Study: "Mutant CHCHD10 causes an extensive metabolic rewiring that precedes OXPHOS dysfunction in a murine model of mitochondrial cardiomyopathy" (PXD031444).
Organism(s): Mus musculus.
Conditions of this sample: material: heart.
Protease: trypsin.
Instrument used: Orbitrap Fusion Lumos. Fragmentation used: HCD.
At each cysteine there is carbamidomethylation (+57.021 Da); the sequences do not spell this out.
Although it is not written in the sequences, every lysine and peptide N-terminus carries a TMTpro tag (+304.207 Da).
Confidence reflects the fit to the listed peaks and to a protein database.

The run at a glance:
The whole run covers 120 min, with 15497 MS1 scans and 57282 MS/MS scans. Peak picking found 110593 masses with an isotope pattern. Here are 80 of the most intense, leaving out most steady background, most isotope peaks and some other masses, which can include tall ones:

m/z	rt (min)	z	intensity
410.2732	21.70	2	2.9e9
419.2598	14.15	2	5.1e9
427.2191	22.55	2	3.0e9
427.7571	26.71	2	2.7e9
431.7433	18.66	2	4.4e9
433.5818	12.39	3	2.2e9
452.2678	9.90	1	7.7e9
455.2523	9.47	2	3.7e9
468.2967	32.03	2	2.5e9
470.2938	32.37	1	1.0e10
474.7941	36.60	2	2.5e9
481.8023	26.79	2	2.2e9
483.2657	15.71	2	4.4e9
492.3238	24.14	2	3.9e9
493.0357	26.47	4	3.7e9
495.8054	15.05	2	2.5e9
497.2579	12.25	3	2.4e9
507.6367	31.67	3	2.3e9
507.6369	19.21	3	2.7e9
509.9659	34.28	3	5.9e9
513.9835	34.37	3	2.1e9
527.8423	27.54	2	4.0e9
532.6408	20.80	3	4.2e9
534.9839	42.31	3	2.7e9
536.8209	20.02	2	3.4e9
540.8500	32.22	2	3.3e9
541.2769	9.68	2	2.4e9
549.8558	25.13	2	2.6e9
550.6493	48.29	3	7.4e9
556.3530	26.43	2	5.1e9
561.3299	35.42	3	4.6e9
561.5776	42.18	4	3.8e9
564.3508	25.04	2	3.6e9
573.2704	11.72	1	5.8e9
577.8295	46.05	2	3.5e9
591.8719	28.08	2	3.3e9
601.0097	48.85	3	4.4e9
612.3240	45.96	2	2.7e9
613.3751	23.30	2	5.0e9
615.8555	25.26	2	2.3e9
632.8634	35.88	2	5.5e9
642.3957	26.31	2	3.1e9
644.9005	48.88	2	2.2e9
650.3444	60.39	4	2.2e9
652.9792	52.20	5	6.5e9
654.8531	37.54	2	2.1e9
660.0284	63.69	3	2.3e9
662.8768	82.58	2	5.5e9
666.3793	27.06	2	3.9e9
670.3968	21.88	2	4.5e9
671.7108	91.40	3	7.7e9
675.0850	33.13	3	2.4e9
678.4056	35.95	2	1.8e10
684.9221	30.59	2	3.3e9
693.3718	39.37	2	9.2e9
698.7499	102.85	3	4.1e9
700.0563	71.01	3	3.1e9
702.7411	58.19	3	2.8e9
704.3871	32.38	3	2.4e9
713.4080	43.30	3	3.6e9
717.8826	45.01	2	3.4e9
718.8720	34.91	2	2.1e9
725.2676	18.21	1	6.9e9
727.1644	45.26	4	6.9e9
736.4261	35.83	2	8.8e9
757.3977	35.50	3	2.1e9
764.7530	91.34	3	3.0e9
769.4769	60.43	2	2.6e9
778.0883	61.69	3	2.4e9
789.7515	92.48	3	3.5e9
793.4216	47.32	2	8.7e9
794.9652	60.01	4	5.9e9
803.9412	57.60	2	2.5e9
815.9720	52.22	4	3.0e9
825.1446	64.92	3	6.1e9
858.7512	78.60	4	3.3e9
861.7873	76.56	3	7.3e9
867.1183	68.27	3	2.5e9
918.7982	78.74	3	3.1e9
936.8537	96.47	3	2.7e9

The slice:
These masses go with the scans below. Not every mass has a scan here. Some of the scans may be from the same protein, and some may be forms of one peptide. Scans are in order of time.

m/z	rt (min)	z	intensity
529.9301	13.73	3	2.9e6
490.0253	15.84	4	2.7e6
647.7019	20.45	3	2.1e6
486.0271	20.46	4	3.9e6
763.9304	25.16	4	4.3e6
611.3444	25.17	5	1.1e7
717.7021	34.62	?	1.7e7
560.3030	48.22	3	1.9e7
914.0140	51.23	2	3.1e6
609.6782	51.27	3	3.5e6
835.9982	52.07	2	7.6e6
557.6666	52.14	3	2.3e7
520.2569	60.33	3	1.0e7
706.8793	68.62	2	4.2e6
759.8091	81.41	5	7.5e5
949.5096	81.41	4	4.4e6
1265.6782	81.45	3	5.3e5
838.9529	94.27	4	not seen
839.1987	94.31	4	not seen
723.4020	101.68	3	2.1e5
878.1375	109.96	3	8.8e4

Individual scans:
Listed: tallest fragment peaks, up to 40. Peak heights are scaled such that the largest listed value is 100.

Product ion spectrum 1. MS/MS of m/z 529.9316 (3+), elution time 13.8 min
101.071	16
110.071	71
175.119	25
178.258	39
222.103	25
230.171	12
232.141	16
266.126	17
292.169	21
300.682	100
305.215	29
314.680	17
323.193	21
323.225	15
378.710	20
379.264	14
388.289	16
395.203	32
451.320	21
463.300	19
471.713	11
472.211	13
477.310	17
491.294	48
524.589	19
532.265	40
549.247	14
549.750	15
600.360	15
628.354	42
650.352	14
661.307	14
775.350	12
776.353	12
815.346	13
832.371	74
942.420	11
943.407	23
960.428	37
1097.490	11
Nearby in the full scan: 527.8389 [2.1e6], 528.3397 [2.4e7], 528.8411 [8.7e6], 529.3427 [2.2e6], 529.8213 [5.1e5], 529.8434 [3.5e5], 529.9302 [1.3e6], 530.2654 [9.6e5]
Matched peaks: 101.071 -> immonium Q, 110.071 -> immonium H, 175.119 -> y1, 232.141 -> y2, 266.126 -> HQ internal, 305.215 -> whole tag, 314.680 -> b2^2+, 378.710 -> b3^2+, 395.203 -> y3, 463.300 -> a1, 471.713 -> y8-H2O^2+, 472.211 -> y8-H2O^2+ 13C, 491.294 -> b1, 532.265 -> y4, 549.247 -> y9^2+, 549.750 -> y9^2+ 13C, 600.360 -> a2, 628.354 -> b2, 661.307 -> y5, 775.350 -> y6, 776.353 -> y6 13C, 815.346 -> y7-NH3, 832.371 -> y7, 942.420 -> y8-H2O, 943.407 -> y8-NH3, 960.428 -> y8, 1097.490 -> y9
Proposed sequence: WHQGNEHYGR
ID confidence: very high
Protein: Ryanodine receptor 2 (Ryr2, E9Q401)

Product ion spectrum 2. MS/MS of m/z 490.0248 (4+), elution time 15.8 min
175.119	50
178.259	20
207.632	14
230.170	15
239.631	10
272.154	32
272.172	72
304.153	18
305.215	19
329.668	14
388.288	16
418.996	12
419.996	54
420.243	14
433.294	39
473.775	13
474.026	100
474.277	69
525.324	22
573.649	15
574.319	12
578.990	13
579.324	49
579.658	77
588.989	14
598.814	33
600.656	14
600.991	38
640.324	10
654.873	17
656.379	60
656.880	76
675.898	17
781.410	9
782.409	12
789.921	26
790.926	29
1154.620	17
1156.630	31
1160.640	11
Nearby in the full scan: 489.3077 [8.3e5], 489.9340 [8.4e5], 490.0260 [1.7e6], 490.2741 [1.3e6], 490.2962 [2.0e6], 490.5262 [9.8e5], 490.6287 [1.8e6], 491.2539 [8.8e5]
Matched peaks: 175.119 -> y1, 207.632 -> y3-CH4SO^2+, 239.631 -> y3^2+, 272.154 -> y4-CH4SO^2+, 304.153 -> y4^2+, 305.215 -> whole tag, 433.294 -> b2^2+, 474.026 -> p-CH4SO^4+, 474.277 -> p-CH4SO^4+ 13C, 675.898 -> b6^2+
Proposed sequence: QKLQEDEM[Oxidation]RR
ID confidence: high
Protein: UBX domain-containing protein 1 (Ubxn1, Q922Y1)

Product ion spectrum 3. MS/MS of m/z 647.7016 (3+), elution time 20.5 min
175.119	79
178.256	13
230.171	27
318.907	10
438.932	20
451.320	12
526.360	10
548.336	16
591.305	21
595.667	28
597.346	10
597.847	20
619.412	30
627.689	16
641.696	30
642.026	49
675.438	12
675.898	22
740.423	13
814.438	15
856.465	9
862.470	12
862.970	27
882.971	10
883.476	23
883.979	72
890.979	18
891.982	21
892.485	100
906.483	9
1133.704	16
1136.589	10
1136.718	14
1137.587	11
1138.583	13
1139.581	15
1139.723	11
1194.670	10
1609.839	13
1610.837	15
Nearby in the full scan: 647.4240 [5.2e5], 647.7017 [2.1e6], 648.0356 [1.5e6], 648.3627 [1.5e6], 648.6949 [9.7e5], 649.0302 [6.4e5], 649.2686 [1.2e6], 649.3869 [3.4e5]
Matched peaks: 175.119 -> y1, 591.305 -> y4, 641.696 -> p-H2O^3+, 642.026 -> p-NH3^3+, 675.898 -> b6^2+, 740.423 -> b7^2+, 883.979 -> b9^2+
Proposed sequence: QKLQEDEMRR
ID confidence: high
Protein: UBX domain-containing protein 1 (Ubxn1, Q922Y1)

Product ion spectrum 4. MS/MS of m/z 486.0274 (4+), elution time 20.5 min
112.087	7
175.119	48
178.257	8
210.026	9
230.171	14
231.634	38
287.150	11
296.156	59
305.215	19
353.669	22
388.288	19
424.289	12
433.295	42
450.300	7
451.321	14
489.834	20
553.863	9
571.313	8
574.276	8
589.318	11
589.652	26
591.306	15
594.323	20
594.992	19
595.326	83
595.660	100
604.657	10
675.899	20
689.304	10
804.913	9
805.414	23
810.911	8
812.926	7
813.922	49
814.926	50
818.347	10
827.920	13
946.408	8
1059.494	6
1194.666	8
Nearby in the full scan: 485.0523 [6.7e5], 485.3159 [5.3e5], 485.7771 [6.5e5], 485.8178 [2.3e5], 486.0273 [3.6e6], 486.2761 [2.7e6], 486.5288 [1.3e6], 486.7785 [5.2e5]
Same neutral mass as scan 3, at another charge and at about the same time. The peaks in common include scan 3's b6^2+, y1 and y4.
Matched peaks: 112.087 -> immonium R-NH3, 175.119 -> y1, 231.634 -> y3^2+, 287.150 -> y4-H2O^2+, 296.156 -> y4^2+, 305.215 -> whole tag, 353.669 -> y5^2+, 424.289 -> b2-H2O^2+, 433.295 -> b2^2+, 489.834 -> b3^2+, 553.863 -> b4^2+, 574.276 -> y4-NH3, 591.306 -> y4, 675.899 -> b6^2+, 689.304 -> y5-NH3, 818.347 -> y6-NH3, 946.408 -> y7-NH3, 1059.494 -> y8-NH3
Proposed sequence: QKLQEDEMRR
ID confidence: very high
Protein: UBX domain-containing protein 1 (Ubxn1, Q922Y1)

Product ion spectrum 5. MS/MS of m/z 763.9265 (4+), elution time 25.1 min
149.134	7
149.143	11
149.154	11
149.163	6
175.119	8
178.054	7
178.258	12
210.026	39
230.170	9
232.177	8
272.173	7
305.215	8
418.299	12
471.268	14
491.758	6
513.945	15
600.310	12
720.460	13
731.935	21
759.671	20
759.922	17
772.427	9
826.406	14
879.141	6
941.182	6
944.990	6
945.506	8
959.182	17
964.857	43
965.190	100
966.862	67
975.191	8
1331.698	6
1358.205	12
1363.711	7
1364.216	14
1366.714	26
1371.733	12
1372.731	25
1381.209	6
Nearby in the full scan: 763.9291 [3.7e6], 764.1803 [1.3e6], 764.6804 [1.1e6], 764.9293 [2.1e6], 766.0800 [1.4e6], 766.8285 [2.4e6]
Matched peaks: 175.119 -> y1, 272.173 -> y2, 305.215 -> whole tag, 418.299 -> b1, 471.268 -> y4, 491.758 -> y8^2+, 600.310 -> y5, 759.671 -> p-NH3^4+, 759.922 -> p-NH3^4+ 13C, 772.427 -> y10^2+, 826.406 -> y7, 879.141 -> y17^3+, 944.990 -> y13^2+
Proposed sequence: LANKEESEKERPEEQAPR
ID confidence: very high
Protein: Ryanodine receptor 2 (Ryr2, E9Q401)

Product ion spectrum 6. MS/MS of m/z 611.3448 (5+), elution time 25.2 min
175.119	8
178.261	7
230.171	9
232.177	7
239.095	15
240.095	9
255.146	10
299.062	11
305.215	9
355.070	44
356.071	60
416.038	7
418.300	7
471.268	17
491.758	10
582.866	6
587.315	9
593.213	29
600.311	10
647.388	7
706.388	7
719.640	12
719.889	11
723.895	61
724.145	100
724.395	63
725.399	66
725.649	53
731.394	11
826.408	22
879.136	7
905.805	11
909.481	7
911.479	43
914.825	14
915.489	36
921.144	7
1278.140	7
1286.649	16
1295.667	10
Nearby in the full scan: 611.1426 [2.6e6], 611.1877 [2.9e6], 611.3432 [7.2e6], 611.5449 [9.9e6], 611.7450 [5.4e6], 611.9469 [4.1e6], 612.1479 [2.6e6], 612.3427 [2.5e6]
The same neutral mass as scan 5, in a different charge state and at about the same time. The peaks in common include that scan's b1, y1, y4, y5, y7, y8^2+ and y17^3+.
Matched peaks: 175.119 -> y1, 255.146 -> y2-NH3, 305.215 -> whole tag, 418.300 -> b1, 471.268 -> y4, 491.758 -> y8^2+, 582.866 -> b5^2+, 587.315 -> y12^3+, 600.311 -> y5, 647.388 -> b6^2+, 826.408 -> y7, 879.136 -> y17^3+
Proposed sequence: LANKEESEKERPEEQAPR
ID confidence: high
Protein: Ryanodine receptor 2 (Ryr2, E9Q401)

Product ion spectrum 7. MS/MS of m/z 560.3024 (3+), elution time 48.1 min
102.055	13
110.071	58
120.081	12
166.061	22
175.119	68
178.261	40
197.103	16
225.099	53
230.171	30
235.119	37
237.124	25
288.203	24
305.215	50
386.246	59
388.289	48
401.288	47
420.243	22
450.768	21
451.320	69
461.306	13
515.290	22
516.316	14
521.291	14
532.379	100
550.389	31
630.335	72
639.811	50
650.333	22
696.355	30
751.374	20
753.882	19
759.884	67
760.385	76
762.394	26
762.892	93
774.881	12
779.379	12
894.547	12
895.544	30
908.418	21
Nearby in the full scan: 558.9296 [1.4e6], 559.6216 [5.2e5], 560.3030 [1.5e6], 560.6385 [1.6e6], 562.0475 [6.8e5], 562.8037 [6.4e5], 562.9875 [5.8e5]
Matched peaks: 102.055 -> immonium E, 175.119 -> y1, 288.203 -> y2, 305.215 -> whole tag, 386.246 -> y6^2+, 401.288 -> y3, 420.243 -> b1, 450.768 -> y7^2+, 515.290 -> y8^2+, 516.316 -> y4, 521.291 -> b2, 630.335 -> y10^2+, 639.811 -> b8^2+, 650.333 -> b3, 696.355 -> b9^2+, 779.379 -> b4, 908.418 -> b5
Proposed sequence: DTEEEVRDIIR
ID confidence: very high
Protein: Ryanodine receptor 2 (Ryr2, E9Q401)

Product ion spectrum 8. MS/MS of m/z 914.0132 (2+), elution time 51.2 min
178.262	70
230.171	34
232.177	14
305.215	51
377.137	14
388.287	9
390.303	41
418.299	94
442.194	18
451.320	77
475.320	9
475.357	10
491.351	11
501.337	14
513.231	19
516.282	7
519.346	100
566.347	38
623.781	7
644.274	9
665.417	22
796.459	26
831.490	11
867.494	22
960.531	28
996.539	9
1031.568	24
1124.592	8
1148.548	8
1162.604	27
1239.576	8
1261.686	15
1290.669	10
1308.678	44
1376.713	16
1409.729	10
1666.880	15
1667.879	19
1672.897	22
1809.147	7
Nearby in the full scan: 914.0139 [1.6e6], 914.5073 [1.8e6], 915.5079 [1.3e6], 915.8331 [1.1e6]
Matched peaks: 305.215 -> whole tag, 390.303 -> a1, 418.299 -> b1, 442.194 -> PSQE internal, 451.320 -> y1, 491.351 -> a2, 501.337 -> b2-H2O, 513.231 -> PSQEA internal, 519.346 -> b2, 566.347 -> y2, 644.274 -> PSQEAM internal, 665.417 -> y3, 796.459 -> y4, 831.490 -> b5, 867.494 -> y5, 960.531 -> b6, 996.539 -> y6, 1031.568 -> b7, 1124.592 -> y7, 1162.604 -> b8, 1261.686 -> b9, 1290.669 -> y9-H2O, 1308.678 -> y9, 1376.713 -> b10, 1409.729 -> y10
Proposed sequence: LTPSQEAMVDK
ID confidence: very high
Protein: Ryanodine receptor 2 (Ryr2, E9Q401)

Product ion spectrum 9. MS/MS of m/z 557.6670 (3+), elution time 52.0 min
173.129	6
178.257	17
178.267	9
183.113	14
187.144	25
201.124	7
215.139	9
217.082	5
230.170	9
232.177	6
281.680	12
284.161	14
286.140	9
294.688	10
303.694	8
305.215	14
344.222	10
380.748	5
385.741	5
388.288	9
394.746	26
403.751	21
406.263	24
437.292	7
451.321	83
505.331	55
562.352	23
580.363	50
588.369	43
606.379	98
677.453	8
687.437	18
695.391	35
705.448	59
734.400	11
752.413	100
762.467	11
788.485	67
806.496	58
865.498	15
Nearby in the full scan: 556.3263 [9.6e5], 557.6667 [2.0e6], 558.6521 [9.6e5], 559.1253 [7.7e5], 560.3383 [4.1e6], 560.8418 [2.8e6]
Matched peaks: 173.129 -> VT-CO internal, 183.113 -> VT-H2O internal, 187.144 -> TL-CO internal, 201.124 -> VT internal, 215.139 -> TL internal, 281.680 -> y2-H2O^2+, 286.140 -> LGD internal, 305.215 -> whole tag, 406.263 -> b1, 451.321 -> y1, 505.331 -> b2, 562.352 -> y2-H2O, 580.363 -> y2, 588.369 -> b3-H2O, 606.379 -> b3, 677.453 -> a4, 687.437 -> b4-H2O, 695.391 -> y3, 705.448 -> b4, 734.400 -> y4-H2O, 752.413 -> y4, 788.485 -> b5-H2O, 806.496 -> b5, 865.498 -> y5
Proposed sequence: TVTVTLGDEK
ID confidence: very high
Protein: Ryanodine receptor 2 (Ryr2, E9Q401)

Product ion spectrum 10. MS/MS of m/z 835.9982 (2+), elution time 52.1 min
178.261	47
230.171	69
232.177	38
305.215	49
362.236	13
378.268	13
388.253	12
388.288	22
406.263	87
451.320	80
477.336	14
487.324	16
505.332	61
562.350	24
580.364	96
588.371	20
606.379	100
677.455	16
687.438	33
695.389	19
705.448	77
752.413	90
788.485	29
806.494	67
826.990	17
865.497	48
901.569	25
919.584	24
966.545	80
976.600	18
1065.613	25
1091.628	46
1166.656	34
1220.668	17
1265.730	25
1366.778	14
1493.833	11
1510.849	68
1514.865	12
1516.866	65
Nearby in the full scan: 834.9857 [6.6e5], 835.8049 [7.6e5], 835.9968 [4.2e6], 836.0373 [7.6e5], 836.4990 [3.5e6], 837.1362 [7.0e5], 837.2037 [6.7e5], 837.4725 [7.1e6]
The same neutral mass as scan 9, at another charge and at about the same time. The peaks in common include scan 9's b3, b4, b5, y1, y2, y3, y4 and y5.
Matched peaks: 305.215 -> whole tag, 378.268 -> a1, 406.263 -> b1, 451.320 -> y1, 477.336 -> a2, 487.324 -> b2-H2O, 505.332 -> b2, 562.350 -> y2-H2O, 580.364 -> y2, 588.371 -> b3-H2O, 606.379 -> b3, 677.455 -> a4, 687.438 -> b4-H2O, 695.389 -> y3, 705.448 -> b4, 752.413 -> y4, 788.485 -> b5-H2O, 806.494 -> b5, 826.990 -> p-H2O^2+, 865.497 -> y5, 901.569 -> b6-H2O, 919.584 -> b6, 966.545 -> y6, 976.600 -> b7, 1065.613 -> y7, 1091.628 -> b8, 1166.656 -> y8, 1220.668 -> b9, 1265.730 -> y9
Proposed sequence: TVTVTLGDEK
ID confidence: very high
Protein: Ryanodine receptor 2 (Ryr2, E9Q401)

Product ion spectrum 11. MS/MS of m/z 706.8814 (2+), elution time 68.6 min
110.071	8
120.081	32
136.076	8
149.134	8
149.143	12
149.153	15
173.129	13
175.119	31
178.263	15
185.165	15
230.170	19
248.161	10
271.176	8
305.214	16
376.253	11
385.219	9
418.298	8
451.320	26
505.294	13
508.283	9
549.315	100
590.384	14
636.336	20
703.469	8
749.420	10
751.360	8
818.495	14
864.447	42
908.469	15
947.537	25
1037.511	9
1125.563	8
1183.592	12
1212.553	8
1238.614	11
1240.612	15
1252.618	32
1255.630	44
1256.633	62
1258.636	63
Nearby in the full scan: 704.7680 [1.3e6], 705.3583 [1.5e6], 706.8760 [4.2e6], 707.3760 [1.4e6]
Matched peaks: 120.081 -> immonium F, 175.119 -> y1, 271.176 -> y2-NH3, 305.214 -> whole tag, 376.253 -> b1, 385.219 -> y3-NH3, 505.294 -> b2, 549.315 -> y4, 636.336 -> b3, 749.420 -> b4, 864.447 -> b5, 908.469 -> y7, 1037.511 -> y8, 1125.563 -> b7
Proposed sequence: AEMIDFNIR
ID confidence: very high
Protein: Junctional adhesion molecule B (Jam2, Q9JI59)

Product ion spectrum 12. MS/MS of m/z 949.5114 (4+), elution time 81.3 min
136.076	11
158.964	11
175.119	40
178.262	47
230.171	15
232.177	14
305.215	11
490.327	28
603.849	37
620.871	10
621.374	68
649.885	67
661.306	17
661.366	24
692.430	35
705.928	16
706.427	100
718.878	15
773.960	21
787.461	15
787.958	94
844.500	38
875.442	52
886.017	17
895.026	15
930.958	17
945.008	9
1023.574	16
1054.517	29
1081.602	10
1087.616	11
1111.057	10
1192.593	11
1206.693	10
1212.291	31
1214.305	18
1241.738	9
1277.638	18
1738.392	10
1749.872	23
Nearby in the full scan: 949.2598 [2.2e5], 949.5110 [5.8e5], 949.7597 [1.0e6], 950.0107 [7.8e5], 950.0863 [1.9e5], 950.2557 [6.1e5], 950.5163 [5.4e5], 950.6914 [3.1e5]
Matched peaks: 136.076 -> immonium Y, 175.119 -> y1, 305.215 -> whole tag, 490.327 -> b3^2+, 603.849 -> y7^2+, 621.374 -> b5^2+, 649.885 -> b6^2+, 661.306 -> y5, 661.366 -> y8^2+, 706.427 -> b7^2+, 718.878 -> y9^2+, 787.958 -> b8^2+, 844.500 -> b9^2+, 875.442 -> y12^2+, 886.017 -> b10-H2O^2+, 895.026 -> b10^2+, 930.958 -> y13-NH3^2+, 945.008 -> p-H2O^4+, 1023.574 -> b12^2+, 1054.517 -> y15^2+, 1111.057 -> y16^2+, 1192.593 -> y17^2+, 1206.693 -> y7, 1241.738 -> b5, 1277.638 -> y19^2+, 1749.872 -> y12
Proposed sequence: KLEFDGLYITEQPSEDDIKGQWDR
ID confidence: very high
Protein: Ryanodine receptor 2 (Ryr2, E9Q401) (or a close relative)

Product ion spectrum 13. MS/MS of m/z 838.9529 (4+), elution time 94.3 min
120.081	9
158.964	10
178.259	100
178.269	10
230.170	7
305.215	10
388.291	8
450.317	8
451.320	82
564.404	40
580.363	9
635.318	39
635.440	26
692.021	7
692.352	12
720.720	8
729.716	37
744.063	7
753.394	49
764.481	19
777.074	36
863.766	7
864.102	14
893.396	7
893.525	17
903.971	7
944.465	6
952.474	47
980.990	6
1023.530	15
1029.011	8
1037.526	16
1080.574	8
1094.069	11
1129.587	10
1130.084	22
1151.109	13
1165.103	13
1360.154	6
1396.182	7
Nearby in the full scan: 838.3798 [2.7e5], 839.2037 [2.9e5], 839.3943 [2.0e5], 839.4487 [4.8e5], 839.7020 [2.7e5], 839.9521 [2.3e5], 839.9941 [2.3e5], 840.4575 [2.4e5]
Matched peaks: 120.081 -> immonium F, 305.215 -> whole tag, 451.320 -> y1, 564.404 -> y2, 635.318 -> b15^3+, 635.440 -> y3, 692.021 -> b17^3+, 692.352 -> b17^3+ 13C, 729.716 -> b18^3+, 753.394 -> b19^3+, 764.481 -> y4, 777.074 -> b20^3+, 863.766 -> b22^3+, 864.102 -> b22^3+ 13C, 893.525 -> y5, 952.474 -> b15^2+, 980.990 -> b16^2+, 1029.011 -> b17-NH3^2+, 1037.526 -> b17^2+, 1094.069 -> b18^2+, 1129.587 -> b19^2+, 1130.084 -> b19^2+ 13C, 1165.103 -> b20^2+
Proposed sequence: RPECFGPALRGEGGN[Deamidated]GLLAAMEEAIK
ID confidence: high
Protein: Ryanodine receptor 2 (Ryr2, E9Q401)

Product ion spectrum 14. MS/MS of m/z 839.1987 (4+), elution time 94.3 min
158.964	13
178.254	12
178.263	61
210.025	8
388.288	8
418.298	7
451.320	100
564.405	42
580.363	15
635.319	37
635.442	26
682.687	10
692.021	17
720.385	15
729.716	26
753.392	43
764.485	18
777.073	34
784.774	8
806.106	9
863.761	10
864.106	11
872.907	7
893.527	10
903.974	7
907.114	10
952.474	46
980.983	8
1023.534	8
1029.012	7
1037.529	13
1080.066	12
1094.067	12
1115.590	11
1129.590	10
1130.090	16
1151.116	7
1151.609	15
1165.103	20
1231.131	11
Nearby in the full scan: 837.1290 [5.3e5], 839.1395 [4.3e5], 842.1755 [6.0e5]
Matched peaks: 451.320 -> y1, 564.405 -> y2, 635.319 -> b15^3+, 635.442 -> y3, 692.021 -> b17^3+, 729.716 -> b18^3+, 753.392 -> b19^3+, 764.485 -> y4, 777.073 -> b20^3+, 863.761 -> b22^3+, 893.527 -> y5, 952.474 -> b15^2+, 980.983 -> b16^2+, 1029.012 -> b17-NH3^2+, 1037.529 -> b17^2+, 1094.067 -> b18^2+, 1129.590 -> b19^2+, 1130.090 -> b19^2+ 13C, 1165.103 -> b20^2+
Proposed sequence: RPECFGPALRGEGGN[Deamidated]GLLAAMEEAIK via the M+1 peak
ID confidence: high
Protein: Ryanodine receptor 2 (Ryr2, E9Q401)

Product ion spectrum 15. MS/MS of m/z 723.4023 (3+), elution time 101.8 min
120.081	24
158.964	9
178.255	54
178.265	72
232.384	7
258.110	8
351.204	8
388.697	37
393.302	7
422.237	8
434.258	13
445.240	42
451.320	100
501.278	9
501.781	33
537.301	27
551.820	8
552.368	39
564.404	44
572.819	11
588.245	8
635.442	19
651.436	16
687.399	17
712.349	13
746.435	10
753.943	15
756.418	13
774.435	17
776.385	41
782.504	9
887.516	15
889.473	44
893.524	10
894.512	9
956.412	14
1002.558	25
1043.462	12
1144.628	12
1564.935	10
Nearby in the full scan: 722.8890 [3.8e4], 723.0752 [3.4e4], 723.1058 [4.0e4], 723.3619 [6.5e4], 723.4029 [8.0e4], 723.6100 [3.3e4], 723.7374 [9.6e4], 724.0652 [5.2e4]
Compared with scan 13, the neutral mass is about 1184.60 Da lighter. The peaks in common include that scan's y1, y2, y3 and y5.
Matched peaks: 451.320 -> y1, 564.404 -> y2, 635.442 -> y3, 776.385 -> b6, 889.473 -> b7, 893.524 -> y5, 1002.558 -> b8, 1144.628 -> b10
Proposed sequence: GEGGNGLLAAMEEAIK
ID confidence: very high
Protein: Ryanodine receptor 2 (Ryr2, E9Q401)

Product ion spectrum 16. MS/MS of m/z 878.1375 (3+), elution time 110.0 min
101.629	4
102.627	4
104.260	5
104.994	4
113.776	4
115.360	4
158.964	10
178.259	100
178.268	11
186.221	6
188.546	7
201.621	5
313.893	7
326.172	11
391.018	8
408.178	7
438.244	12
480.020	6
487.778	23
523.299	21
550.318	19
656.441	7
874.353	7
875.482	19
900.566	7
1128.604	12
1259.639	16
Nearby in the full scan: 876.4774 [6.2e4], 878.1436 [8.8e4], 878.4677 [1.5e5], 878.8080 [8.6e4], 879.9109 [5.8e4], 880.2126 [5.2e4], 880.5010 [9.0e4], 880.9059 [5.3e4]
Matched peaks: 326.172 -> PLD internal, 550.318 -> b3, 656.441 -> y6, 875.482 -> b6, 1128.604 -> y10, 1259.639 -> y11
Proposed sequence: GSTPLDVAAASVMDNNELALALR
ID confidence: low
Protein: Ryanodine receptor 2 (Ryr2, E9Q401), if the peptide is right

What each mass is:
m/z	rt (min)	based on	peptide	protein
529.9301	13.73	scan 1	WHQGNEHYGR	Ryr2
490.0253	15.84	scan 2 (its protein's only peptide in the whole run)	QKLQEDEM[Oxidation]RR	Ubxn1 (rests on one peptide)
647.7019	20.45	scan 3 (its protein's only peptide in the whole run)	QKLQEDEMRR	Ubxn1 (rests on one peptide)
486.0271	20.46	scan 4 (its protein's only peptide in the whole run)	QKLQEDEMRR	Ubxn1 (rests on one peptide)
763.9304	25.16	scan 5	LANKEESEKERPEEQAPR	Ryr2
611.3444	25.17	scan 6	LANKEESEKERPEEQAPR	Ryr2
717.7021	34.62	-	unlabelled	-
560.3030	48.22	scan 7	DTEEEVRDIIR	Ryr2
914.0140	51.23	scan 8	LTPSQEAMVDK	Ryr2
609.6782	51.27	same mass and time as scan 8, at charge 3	LTPSQEAMVDK	Ryr2
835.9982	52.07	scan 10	TVTVTLGDEK	Ryr2
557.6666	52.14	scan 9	TVTVTLGDEK	Ryr2
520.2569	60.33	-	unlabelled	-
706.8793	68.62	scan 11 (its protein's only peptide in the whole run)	AEMIDFNIR	Jam2 (rests on one peptide)
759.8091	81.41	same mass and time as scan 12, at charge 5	KLEFDGLYITEQPSEDDIKGQWDR	Ryr2 (or a close relative)
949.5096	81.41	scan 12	KLEFDGLYITEQPSEDDIKGQWDR	Ryr2 (or a close relative)
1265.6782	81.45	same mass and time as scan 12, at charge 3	KLEFDGLYITEQPSEDDIKGQWDR	Ryr2 (or a close relative)
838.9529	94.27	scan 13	RPECFGPALRGEGGN[Deamidated]GLLAAMEEAIK	Ryr2
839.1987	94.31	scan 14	RPECFGPALRGEGGN[Deamidated]GLLAAMEEAIK via the M+1 peak	Ryr2
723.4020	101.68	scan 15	GEGGNGLLAAMEEAIK	Ryr2
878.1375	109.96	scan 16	GSTPLDVAAASVMDNNELALALR (uncertain)	Ryr2, if the peptide is right

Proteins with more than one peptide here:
- Scans 1, 5, 6, 7, 8, 9, 10, 12, 13, 14 and 15: 8 peptides of Ryanodine receptor 2 (Ryr2, E9Q401). These scans cover residues 988-998, 1145-1154, 1464-1473, 2326-2351, 3499-3509, 4214-4231 and 4608-4631 of its 4966 residues. 1 of the peptides could also come from a close relative. Scan 16 may belong here too.